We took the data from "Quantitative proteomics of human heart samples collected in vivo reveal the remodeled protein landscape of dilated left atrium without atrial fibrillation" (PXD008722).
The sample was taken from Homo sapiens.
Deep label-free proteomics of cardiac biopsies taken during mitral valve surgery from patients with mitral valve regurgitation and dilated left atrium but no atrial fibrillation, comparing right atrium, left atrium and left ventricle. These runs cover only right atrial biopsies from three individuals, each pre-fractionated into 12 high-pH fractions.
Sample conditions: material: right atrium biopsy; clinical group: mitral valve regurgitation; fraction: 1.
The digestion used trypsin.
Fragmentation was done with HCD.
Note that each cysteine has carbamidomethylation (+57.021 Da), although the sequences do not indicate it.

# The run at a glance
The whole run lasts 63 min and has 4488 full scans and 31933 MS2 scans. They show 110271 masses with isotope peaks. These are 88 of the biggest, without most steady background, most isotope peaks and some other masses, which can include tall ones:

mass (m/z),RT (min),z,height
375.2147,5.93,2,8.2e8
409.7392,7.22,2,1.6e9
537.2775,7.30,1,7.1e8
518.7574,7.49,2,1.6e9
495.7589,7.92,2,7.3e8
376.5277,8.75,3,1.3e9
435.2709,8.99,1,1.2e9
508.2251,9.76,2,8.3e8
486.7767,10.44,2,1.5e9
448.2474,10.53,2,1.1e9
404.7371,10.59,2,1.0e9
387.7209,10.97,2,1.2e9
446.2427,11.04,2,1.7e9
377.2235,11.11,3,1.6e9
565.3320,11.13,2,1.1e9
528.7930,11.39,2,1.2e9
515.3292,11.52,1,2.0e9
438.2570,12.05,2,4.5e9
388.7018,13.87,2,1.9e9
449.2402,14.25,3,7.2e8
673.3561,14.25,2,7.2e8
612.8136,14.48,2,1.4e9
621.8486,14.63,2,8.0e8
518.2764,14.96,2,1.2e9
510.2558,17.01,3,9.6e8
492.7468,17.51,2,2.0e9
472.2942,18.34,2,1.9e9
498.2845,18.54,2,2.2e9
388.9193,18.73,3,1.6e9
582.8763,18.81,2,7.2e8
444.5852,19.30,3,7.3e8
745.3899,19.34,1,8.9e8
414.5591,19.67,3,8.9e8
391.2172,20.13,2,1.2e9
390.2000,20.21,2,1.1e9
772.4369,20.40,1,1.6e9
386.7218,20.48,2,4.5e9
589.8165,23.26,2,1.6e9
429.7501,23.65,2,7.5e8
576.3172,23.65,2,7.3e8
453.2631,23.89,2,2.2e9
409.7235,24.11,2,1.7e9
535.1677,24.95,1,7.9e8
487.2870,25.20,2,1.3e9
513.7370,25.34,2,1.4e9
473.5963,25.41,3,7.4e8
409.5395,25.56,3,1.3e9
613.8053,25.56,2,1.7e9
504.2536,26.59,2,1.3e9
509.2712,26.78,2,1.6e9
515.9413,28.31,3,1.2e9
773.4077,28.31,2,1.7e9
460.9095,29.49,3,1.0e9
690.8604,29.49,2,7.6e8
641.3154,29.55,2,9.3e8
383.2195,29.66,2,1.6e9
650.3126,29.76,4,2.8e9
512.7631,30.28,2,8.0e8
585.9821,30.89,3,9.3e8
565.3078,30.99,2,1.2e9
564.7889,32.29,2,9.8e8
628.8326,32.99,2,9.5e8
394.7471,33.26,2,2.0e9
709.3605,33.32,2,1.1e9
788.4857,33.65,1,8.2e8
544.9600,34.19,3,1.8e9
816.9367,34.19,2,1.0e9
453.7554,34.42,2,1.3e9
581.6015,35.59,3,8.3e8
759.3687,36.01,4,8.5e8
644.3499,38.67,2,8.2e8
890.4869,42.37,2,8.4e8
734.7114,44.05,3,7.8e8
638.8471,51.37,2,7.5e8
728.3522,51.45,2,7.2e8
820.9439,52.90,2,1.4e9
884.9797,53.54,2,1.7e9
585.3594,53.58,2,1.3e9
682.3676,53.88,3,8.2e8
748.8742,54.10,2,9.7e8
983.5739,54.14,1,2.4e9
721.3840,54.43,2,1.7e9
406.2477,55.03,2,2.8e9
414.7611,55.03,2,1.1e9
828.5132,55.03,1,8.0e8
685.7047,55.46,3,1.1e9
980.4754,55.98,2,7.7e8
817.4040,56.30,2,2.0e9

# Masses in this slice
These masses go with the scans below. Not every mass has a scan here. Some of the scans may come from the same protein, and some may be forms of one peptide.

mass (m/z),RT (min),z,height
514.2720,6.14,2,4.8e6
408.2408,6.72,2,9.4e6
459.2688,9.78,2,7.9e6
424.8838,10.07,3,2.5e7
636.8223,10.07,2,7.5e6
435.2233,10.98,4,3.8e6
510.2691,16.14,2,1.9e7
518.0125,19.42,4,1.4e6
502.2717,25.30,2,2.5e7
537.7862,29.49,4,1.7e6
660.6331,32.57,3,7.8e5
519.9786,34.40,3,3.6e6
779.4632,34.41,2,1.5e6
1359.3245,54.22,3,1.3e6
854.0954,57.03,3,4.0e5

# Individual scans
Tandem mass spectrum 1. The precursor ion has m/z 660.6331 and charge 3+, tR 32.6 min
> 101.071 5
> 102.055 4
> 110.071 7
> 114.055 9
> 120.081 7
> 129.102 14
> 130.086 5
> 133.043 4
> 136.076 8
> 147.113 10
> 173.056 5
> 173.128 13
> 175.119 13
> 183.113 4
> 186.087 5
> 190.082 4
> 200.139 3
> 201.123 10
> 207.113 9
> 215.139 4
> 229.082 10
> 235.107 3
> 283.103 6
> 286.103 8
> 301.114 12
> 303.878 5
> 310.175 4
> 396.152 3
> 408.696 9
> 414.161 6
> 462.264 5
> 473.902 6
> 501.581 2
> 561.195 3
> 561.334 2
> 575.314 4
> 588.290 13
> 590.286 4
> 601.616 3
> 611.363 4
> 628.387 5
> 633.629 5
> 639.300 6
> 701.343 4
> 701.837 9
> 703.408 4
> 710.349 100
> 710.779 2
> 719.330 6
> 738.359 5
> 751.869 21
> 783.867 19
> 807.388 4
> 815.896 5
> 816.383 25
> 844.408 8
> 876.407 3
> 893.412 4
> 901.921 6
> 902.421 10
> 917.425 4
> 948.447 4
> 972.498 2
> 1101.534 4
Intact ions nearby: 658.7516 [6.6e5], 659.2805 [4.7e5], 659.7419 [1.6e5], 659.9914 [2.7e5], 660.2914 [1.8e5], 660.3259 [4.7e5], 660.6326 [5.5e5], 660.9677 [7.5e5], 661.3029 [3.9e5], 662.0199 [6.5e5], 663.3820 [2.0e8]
Call: [Acetyl]-ADGQM[Oxidation]PFSCHYPSRLR
Reliability: high, 99%
From: Heat shock protein beta-8 (HSPB8, Q9UJY1)
Interpreted peaks:
  101.071 imm Q
  110.071 imm H
  114.055 b1
  120.081 imm F
  133.043 imm C(cam)
  136.076 imm Y
  173.056 int DG
  175.119 y1
  186.087 int GQ
  207.113 int FS-CO
  229.082 b2
  235.107 int FS
  286.103 b3
  301.114 int DGQ
  396.152 b4-H2O
  414.161 b4
  561.195 b5
  588.290 y9²⁺
  611.363 y5-NH3
  628.387 y5
  639.300 p-CH4SO³⁺
  701.343 y11-H2O²⁺
  701.837 y11-NH3²⁺
  710.349 y11²⁺
  751.869 y12-CH4SO²⁺
  783.867 y12²⁺
  844.408 y14-CH4SO²⁺
  876.407 y14²⁺

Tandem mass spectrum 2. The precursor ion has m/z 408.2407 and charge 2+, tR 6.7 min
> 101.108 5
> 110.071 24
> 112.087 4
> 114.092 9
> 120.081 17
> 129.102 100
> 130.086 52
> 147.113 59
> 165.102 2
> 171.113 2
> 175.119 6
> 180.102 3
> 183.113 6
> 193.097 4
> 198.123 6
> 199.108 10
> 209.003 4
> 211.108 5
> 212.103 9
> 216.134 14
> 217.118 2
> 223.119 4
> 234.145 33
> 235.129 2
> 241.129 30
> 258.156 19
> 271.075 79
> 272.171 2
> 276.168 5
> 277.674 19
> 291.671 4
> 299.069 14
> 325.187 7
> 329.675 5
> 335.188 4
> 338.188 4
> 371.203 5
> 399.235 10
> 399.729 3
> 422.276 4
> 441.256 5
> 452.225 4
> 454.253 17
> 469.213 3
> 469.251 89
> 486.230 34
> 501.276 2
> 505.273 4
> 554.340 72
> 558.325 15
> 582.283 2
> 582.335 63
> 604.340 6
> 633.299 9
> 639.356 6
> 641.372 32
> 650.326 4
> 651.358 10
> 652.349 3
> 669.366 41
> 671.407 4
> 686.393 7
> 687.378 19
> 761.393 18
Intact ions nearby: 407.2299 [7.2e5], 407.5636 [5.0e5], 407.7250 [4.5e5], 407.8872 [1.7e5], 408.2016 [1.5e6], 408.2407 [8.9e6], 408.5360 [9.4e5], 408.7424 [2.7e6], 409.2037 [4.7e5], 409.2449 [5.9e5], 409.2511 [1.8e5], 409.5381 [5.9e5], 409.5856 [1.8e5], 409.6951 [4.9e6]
Call: TRPNLSK
Reliability: low, 60%
Lower-ranked matches: RTPNLSK - very low, 25%
Different peptides fit this precursor.
From: NEDD8-activating enzyme E1 catalytic subunit (UBA3, Q8TBC4), if the peptide is right
Interpreted peaks, assuming the first:
  101.108 imm K
  112.087 imm R-NH3
  129.102 y1-H2O
  130.086 y1-NH3
  147.113 y1
  212.103 int PN
  216.134 y2-H2O
  217.118 y2-NH3
  234.145 y2
  235.129 b4²⁺
  241.129 b2-NH3
  258.156 b2
  291.671 b5²⁺
  325.187 int PNL
  335.188 b6²⁺
  399.235 p-H2O²⁺
  399.729 p-NH3²⁺
  441.256 a4
  452.225 b4-NH3
  469.251 b4
  554.340 a5
  558.325 y5
  582.335 b5
  641.372 a6
  651.358 b6-H2O
  669.366 b6

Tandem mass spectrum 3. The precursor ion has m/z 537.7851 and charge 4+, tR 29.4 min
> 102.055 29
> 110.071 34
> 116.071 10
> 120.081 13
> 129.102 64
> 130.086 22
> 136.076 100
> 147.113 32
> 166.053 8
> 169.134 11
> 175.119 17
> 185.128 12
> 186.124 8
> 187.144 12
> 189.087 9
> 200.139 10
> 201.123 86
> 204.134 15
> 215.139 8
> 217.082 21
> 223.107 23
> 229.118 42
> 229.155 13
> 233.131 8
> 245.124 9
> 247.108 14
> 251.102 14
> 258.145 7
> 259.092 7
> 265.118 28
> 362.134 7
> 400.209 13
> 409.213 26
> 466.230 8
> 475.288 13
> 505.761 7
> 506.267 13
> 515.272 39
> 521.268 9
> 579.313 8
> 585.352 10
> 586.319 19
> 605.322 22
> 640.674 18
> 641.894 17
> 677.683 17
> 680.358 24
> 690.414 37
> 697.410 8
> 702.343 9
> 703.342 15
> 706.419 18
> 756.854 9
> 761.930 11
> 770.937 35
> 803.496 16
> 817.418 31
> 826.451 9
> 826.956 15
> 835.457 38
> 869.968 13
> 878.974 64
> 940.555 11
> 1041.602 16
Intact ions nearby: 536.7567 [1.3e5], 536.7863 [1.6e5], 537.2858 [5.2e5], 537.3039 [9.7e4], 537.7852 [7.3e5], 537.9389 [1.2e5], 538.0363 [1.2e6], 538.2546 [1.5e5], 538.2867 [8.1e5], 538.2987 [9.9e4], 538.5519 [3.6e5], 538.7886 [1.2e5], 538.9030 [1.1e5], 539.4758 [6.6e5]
Call: VEYSEEELKTHISKGTLGK
Reliability: high, 99%
From: X-ray repair cross-complementing protein 6 (XRCC6, P12956)
Interpreted peaks:
  102.055 imm E
  110.071 imm H
  129.102 y1-H2O
  130.086 y1-NH3
  136.076 imm Y
  147.113 y1
  186.124 y2-H2O
  187.144 int TL-CO
  189.087 int SE-CO
  201.123 a2
  204.134 y2
  215.139 int TL
  217.082 int SE
  223.107 int YS-CO
  229.118 b2
  251.102 int YS
  259.092 int EE
  475.288 y5
  585.352 y11²⁺
  586.319 y16³⁺
  640.674 y17³⁺
  641.894 y12²⁺
  690.414 y7
  697.410 y13-H2O²⁺
  706.419 y13²⁺
  761.930 y14-H2O²⁺
  770.937 y14²⁺
  803.496 y8
  826.451 y15-H2O²⁺
  826.956 y15-H2O²⁺ iso1
  835.457 y15²⁺
  869.968 y16-H2O²⁺
  878.974 y16²⁺
  940.555 y9
  1041.602 y10

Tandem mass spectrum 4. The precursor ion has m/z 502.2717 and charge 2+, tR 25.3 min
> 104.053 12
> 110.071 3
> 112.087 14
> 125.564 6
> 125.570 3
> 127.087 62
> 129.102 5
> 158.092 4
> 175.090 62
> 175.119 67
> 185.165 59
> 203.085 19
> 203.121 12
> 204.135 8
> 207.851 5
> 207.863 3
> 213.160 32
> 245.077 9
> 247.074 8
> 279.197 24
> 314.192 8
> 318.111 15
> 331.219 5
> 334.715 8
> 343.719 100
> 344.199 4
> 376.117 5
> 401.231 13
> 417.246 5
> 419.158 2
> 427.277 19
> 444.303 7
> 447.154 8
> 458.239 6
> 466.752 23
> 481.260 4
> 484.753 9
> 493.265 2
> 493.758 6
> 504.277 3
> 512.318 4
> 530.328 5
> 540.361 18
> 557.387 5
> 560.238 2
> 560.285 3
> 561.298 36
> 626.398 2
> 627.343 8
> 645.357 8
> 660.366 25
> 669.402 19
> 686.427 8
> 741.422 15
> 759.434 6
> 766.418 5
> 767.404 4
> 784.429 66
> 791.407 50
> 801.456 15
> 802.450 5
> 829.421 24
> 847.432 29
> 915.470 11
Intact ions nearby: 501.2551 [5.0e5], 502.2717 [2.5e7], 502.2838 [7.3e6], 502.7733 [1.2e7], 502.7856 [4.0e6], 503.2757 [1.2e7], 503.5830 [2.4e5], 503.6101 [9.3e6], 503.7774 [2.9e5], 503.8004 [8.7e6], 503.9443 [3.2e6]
Call: AMDELLRR
Reliability: high, 99%
From: Malonyl-CoA decarboxylase, mitochondrial (MLYCD, O95822)
Interpreted peaks:
  104.053 imm M
  112.087 imm R-NH3
  158.092 y1-NH3
  175.090 a2
  175.119 y1
  203.085 b2
  245.077 int DE
  247.074 int MD
  279.197 y4²⁺
  314.192 y2-NH3
  318.111 b3
  331.219 y2
  334.715 y5-H2O²⁺
  343.719 y5²⁺
  376.117 int MDE
  401.231 y6²⁺
  419.158 a4
  427.277 y3-NH3
  444.303 y3
  447.154 b4
  458.239 y7-NH3²⁺
  466.752 y7²⁺
  493.265 p-H2O²⁺
  493.758 p-NH3²⁺
  512.318 int ELLR
  540.361 y4-NH3
  557.387 y4
  560.238 b5
  669.402 y5-NH3
  686.427 y5
  784.429 y6-NH3
  801.456 y6
  829.421 b7
  915.470 y7-NH3

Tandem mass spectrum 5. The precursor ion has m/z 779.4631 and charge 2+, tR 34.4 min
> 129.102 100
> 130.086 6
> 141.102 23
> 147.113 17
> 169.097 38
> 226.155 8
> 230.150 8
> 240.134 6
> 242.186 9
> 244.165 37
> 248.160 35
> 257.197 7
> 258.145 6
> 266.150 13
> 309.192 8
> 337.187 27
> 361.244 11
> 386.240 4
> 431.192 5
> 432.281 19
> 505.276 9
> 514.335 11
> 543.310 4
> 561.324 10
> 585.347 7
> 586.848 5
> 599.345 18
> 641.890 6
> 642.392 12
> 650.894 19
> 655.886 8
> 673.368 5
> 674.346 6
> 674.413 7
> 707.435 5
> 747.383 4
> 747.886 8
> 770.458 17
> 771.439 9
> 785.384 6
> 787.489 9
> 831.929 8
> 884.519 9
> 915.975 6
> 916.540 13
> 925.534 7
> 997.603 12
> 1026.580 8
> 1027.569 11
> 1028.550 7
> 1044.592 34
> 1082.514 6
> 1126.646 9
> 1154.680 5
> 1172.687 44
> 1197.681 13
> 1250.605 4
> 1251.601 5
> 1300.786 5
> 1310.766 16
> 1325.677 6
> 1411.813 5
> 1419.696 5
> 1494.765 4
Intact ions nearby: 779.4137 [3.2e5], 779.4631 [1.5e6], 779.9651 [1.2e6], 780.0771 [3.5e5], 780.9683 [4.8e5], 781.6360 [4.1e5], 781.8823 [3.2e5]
Call: SGLKKQELLEALTK
Reliability: high, 99%
From: X-ray repair cross-complementing protein 6 (XRCC6, P12956)
Interpreted peaks:
  129.102 y1-H2O
  130.086 y1-NH3
  147.113 y1
  230.150 a3
  240.134 b3-H2O
  242.186 int LK
  248.160 y2
  257.197 int KK
  258.145 b3
  361.244 y3
  386.240 b4
  432.281 y4
  514.335 b5
  543.310 y5-H2O
  561.324 y5
  586.848 y10²⁺
  599.345 b11²⁺
  641.890 y11-H2O²⁺
  642.392 b6
  650.894 y11²⁺
  655.886 b12²⁺
  674.413 y6
  707.435 y12²⁺
  770.458 p-H2O²⁺
  771.439 b7
  787.489 y7
  884.519 b8
  916.540 y8
  997.603 b9
  1026.580 y9-H2O
  1027.569 y9-NH3
  1044.592 y9
  1126.646 b10
  1154.680 y10-H2O
  1172.687 y10
  1197.681 b11
  1300.786 y11
  1310.766 b12
  1411.813 b13

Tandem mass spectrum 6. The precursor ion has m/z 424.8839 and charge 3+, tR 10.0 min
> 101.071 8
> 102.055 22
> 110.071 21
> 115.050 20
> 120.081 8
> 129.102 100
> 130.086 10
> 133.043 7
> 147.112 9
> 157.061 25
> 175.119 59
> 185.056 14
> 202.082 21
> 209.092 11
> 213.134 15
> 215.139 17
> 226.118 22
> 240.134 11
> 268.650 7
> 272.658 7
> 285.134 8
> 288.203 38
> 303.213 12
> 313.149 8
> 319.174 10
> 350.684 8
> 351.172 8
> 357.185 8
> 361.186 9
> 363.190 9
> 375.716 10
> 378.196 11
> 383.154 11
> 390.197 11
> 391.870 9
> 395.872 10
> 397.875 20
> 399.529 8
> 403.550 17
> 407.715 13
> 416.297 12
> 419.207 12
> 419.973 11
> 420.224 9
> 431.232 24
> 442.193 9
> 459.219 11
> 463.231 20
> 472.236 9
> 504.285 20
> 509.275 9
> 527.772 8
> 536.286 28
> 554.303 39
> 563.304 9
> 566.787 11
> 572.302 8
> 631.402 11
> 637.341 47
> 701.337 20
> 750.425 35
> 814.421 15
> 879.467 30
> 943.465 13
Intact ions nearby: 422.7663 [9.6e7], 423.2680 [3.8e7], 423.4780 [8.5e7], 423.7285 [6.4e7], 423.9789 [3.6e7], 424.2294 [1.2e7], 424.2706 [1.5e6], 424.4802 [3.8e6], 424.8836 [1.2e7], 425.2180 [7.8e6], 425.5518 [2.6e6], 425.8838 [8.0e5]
Call: SNKEIM[Oxidation]EHIR
Reliability: high, 99%
From: Small ribosomal subunit protein mS25 (MRPS25, P82663)
Interpreted peaks:
  102.055 imm E
  110.071 imm H
  175.119 y1
  185.056 b2-NH3
  202.082 b2
  213.134 y3²⁺
  268.650 y4-H2O²⁺
  288.203 y2
  313.149 b3-NH3
  319.174 y5-CH4SO²⁺
  351.172 y5²⁺
  375.716 y6-CH4SO²⁺
  395.872 y9³⁺
  403.550 p-CH4SO³⁺
  407.715 y6²⁺
  419.207 p-NH3³⁺
  442.193 b4-NH3
  459.219 b4
  463.231 y7-H2O²⁺
  472.236 y7²⁺
  504.285 y8-CH4SO²⁺
  527.772 y8-NH3²⁺
  536.286 y8²⁺
  554.303 y4
  572.302 b5
  637.341 y5-CH4SO
  701.337 y5
  750.425 y6-CH4SO
  814.421 y6
  879.467 y7-CH4SO
  943.465 y7

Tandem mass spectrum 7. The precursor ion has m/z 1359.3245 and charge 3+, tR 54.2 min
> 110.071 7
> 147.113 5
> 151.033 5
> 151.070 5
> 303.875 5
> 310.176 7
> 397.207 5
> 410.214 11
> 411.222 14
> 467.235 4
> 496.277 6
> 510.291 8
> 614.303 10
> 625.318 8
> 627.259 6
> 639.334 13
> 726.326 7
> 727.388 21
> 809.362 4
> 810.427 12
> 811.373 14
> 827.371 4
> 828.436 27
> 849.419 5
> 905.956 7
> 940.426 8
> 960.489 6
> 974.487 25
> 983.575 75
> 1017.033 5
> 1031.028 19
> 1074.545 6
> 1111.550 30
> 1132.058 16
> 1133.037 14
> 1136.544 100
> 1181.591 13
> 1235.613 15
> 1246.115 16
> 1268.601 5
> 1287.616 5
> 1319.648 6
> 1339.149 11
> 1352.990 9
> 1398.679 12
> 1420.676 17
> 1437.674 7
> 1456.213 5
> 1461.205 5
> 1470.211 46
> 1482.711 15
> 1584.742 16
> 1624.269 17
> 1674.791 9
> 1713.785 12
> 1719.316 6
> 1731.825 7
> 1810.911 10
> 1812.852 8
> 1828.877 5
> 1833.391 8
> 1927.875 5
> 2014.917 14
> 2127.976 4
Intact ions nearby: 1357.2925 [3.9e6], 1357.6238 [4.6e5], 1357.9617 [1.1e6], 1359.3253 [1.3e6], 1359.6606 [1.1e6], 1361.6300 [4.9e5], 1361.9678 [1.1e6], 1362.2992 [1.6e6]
Call: SKGHGFITPADGGPDIFLHISDVEGEYVPVEGDEVTYK picked at isotope +1
Reliability: high, 99%
From: Calcium-regulated heat-stable protein 1 (CARHSP1, Q9Y2V2)
Interpreted peaks:
  110.071 imm H
  147.113 y1
  310.176 y2
  410.214 b4
  411.222 y3
  467.235 b5
  510.291 y4
  614.303 b6
  627.259 int PVEGDE
  639.334 y5
  727.388 b7
  810.427 b8-H2O
  828.436 b8
  849.419 b17²⁺
  905.956 b18²⁺
  940.426 y8
  974.487 b19²⁺
  1031.028 b20²⁺
  1074.545 b21²⁺
  1111.550 b11
  1132.058 b22²⁺
  1133.037 y20²⁺
  1136.544 y10
  1181.591 b23²⁺
  1235.613 y11
  1246.115 b24²⁺
  1319.648 y23²⁺
  1339.149 b26²⁺
  1352.990 p-H2O³⁺
  1398.679 y12
  1420.676 b27²⁺
  1437.674 b15
  1461.205 b28-H2O²⁺
  1470.211 b28²⁺
  1482.711 y27²⁺
  1584.742 y14
  1624.269 y30²⁺
  1674.791 y31²⁺
  1713.785 y15
  1810.911 b18
  1812.852 y16
  1833.391 y34²⁺
  1927.875 y17
  2014.917 y18
  2127.976 y19

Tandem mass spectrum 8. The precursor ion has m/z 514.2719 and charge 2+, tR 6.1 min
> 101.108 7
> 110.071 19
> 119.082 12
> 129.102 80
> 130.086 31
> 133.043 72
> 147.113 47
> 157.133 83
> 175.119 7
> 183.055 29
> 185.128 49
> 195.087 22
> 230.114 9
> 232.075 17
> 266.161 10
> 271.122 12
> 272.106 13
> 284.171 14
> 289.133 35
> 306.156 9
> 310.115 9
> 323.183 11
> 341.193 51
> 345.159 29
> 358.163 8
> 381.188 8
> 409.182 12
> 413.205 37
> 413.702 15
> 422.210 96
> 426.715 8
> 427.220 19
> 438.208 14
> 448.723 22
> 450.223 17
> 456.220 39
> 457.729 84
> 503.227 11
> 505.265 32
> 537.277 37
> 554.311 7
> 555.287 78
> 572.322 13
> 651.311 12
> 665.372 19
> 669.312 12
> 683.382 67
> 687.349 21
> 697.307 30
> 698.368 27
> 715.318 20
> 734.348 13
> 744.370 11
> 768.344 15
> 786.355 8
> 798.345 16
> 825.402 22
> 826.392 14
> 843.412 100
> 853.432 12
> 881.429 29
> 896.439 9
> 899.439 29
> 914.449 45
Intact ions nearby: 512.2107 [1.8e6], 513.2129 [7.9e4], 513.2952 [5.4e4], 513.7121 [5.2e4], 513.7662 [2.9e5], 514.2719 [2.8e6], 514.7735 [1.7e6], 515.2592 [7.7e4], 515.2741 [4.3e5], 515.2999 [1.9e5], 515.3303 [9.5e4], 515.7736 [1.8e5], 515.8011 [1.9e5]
Call: LACKVDGHK
Reliability: high, 99%
From: Cytoplasmic dynein 1 heavy chain 1 (DYNC1H1, Q14204)
Interpreted peaks:
  101.108 imm K
  110.071 imm H
  129.102 y1-H2O
  130.086 y1-NH3
  133.043 imm C(cam)
  147.113 y1
  157.133 a2
  185.128 b2
  195.087 int GH
  232.075 int AC
  266.161 y2-H2O
  284.171 y2
  289.133 int CK
  310.115 int DGH
  323.183 y3-H2O
  341.193 y3
  345.159 b3
  409.182 int VDGH
  413.205 y7-H2O²⁺
  422.210 y7²⁺
  438.208 y4-H2O
  448.723 y8-H2O²⁺
  456.220 y4
  457.729 y8²⁺
  503.227 int CKVD
  505.265 p-H2O²⁺
  537.277 y5-H2O
  554.311 b5-H2O
  555.287 y5
  572.322 b5
  665.372 y6-H2O
  683.382 y6
  687.349 b6
  744.370 b7
  825.402 y7-H2O
  826.392 y7-NH3
  843.412 y7
  853.432 a8
  881.429 b8
  896.439 y8-H2O
  914.449 y8

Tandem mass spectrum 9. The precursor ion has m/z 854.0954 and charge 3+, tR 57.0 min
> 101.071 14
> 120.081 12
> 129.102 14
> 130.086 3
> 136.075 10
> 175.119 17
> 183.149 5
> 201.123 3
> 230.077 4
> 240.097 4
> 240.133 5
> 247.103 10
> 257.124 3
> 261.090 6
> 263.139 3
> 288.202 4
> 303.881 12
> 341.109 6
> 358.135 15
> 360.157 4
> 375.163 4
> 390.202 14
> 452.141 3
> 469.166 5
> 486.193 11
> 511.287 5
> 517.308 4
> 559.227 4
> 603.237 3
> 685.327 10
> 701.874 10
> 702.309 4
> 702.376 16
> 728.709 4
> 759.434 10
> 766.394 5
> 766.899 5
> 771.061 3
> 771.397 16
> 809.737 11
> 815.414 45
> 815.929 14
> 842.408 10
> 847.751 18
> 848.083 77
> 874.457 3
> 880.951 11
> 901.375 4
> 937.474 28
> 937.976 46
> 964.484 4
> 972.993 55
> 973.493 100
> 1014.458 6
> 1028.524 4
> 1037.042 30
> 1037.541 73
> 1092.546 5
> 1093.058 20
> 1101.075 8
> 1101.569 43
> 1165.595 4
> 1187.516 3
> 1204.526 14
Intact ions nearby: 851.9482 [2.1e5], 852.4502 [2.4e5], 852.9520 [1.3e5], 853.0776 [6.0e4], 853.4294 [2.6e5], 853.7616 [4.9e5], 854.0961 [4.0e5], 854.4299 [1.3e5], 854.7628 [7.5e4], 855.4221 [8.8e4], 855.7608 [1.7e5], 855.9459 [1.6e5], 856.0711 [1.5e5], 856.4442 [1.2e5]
Call: DNQQKANEVEQMIRDLEASIAR picked at isotope +2
Reliability: high, 99%
From: Cytoplasmic dynein 1 heavy chain 1 (DYNC1H1, Q14204)
Interpreted peaks:
  101.071 imm Q
  175.119 y1
  230.077 b2
  341.109 b3-NH3
  358.135 b3
  469.166 b4-NH3
  486.193 b4
  517.308 y5
  685.327 b6
  701.874 y12²⁺
  702.376 y12²⁺ iso1
  759.434 y7
  766.394 y13²⁺
  766.899 y13²⁺ iso1
  815.929 y14²⁺
  847.751 p-NH3³⁺
  848.083 p-NH3³⁺ iso1
  874.457 y8
  937.474 y16²⁺
  937.976 y16²⁺ iso1
  964.484 y17-NH3²⁺
  972.993 y17²⁺
  973.493 y17²⁺ iso1
  1028.524 y18-NH3²⁺
  1037.042 y18²⁺
  1037.541 y18²⁺ iso1
  1092.546 y19-NH3²⁺
  1101.075 y19²⁺
  1101.569 y19²⁺ iso1

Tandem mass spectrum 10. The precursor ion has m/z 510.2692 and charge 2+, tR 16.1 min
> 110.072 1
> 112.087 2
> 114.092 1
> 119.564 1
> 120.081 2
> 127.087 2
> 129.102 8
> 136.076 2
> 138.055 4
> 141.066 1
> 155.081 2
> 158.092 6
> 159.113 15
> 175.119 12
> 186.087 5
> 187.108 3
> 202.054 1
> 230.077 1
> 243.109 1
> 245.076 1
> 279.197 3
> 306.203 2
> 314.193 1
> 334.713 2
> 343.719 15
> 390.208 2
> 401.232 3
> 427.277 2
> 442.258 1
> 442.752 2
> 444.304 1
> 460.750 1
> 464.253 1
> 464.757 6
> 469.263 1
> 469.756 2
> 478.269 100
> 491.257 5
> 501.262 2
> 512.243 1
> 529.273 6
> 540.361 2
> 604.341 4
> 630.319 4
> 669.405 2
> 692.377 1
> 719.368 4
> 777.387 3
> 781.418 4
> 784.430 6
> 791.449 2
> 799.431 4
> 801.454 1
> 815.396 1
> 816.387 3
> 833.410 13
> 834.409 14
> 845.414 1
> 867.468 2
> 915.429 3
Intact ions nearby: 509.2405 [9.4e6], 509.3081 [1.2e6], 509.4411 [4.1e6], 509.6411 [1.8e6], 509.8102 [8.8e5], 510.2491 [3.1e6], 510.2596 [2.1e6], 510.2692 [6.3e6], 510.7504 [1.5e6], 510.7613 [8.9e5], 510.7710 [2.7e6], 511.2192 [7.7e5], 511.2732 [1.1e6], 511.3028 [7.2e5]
Against scan 4, the neutral mass is about 16.00 Da heavier. Recurring here: that scan's y1, y3, y4²⁺, y5²⁺, y6 and y6²⁺. Shifted by that mass: that scan's b7 to 845.414.
Call: AM[Oxidation]DELLRR
Reliability: high, 99%
From: Malonyl-CoA decarboxylase, mitochondrial (MLYCD, O95822)
Interpreted peaks:
  112.087 imm R-NH3
  155.081 b2-CH4SO
  158.092 y1-NH3
  175.119 y1
  279.197 y4²⁺
  314.193 y2-NH3
  334.713 y5-H2O²⁺
  343.719 y5²⁺
  401.232 y6²⁺
  427.277 y3-NH3
  444.304 y3
  478.269 p-CH4SO²⁺
  501.262 p-H2O²⁺
  540.361 y4-NH3
  669.405 y5-NH3
  781.418 b7-CH4SO
  784.430 y6-NH3
  801.454 y6
  845.414 b7
Further peaks fit a co-eluting peptide: NAGFTPQER/2 at m/z 510.25, with b2 186.087, b3 243.109, y4 529.273, y5 630.319, y6 777.387, y7 834.409

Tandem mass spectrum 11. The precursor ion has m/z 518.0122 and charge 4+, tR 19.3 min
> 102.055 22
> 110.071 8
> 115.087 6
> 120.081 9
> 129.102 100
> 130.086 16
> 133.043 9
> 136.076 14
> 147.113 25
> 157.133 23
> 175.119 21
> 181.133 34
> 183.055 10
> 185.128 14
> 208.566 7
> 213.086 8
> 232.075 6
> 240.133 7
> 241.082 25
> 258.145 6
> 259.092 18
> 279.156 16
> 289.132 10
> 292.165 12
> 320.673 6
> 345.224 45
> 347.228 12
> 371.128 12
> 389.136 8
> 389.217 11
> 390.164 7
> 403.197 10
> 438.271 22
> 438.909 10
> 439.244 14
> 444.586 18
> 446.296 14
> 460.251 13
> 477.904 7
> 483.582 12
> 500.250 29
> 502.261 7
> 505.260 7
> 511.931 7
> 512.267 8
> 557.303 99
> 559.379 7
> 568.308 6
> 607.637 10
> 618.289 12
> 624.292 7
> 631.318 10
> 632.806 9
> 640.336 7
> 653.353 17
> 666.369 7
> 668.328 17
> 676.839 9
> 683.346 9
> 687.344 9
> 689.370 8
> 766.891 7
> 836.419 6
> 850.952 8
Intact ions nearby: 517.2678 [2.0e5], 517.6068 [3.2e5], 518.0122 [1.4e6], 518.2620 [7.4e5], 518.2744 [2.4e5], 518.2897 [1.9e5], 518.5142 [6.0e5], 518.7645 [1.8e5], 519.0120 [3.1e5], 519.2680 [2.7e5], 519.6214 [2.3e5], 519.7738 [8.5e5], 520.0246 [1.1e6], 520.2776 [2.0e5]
Call: LACKVDGHKDIQM[Oxidation]PDGIR
Reliability: fairly high, 90%
From: Cytoplasmic dynein 1 heavy chain 1 (DYNC1H1, Q14204)
Interpreted peaks:
  110.071 imm H
  133.043 imm C(cam)
  157.133 a2
  175.119 y1
  185.128 b2
  279.156 y5²⁺
  345.224 y3
  460.251 y4
  505.260 b9²⁺
  557.303 y5
  640.336 y6-CH4SO
  683.346 b12²⁺
  687.344 b6

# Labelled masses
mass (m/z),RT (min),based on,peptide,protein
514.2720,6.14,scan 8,LACKVDGHK,DYNC1H1
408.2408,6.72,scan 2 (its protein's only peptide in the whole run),TRPNLSK (uncertain),"UBA3, if the peptide is right (rests on one peptide)"
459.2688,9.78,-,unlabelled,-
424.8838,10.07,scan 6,SNKEIM[Oxidation]EHIR,MRPS25
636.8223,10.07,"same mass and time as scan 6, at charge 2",SNKEIM[Oxidation]EHIR,MRPS25
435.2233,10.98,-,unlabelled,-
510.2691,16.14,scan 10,AM[Oxidation]DELLRR,MLYCD
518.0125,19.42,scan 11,LACKVDGHKDIQM[Oxidation]PDGIR,DYNC1H1
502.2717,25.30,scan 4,AMDELLRR,MLYCD
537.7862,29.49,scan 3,VEYSEEELKTHISKGTLGK,XRCC6
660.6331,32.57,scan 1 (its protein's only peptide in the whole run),[Acetyl]-ADGQM[Oxidation]PFSCHYPSRLR,HSPB8 (rests on one peptide)
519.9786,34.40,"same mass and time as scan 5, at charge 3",SGLKKQELLEALTK,XRCC6
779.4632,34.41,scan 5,SGLKKQELLEALTK,XRCC6
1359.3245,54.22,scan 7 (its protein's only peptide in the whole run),SKGHGFITPADGGPDIFLHISDVEGEYVPVEGDEVTYK picked at isotope +1,CARHSP1 (rests on one peptide)
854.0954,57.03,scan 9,DNQQKANEVEQMIRDLEASIAR picked at isotope +2,DYNC1H1

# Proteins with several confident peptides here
- Scans 3 and 5: 2 peptides of X-ray repair cross-complementing protein 6 (XRCC6, P12956). These scans cover residues 557-575 and 592-605 of its 609 residues.
- Scans 8, 9 and 11: 3 peptides of Cytoplasmic dynein 1 heavy chain 1 (DYNC1H1, Q14204). These scans cover residues 3425-3446 and 4284-4301 of its 4646 residues.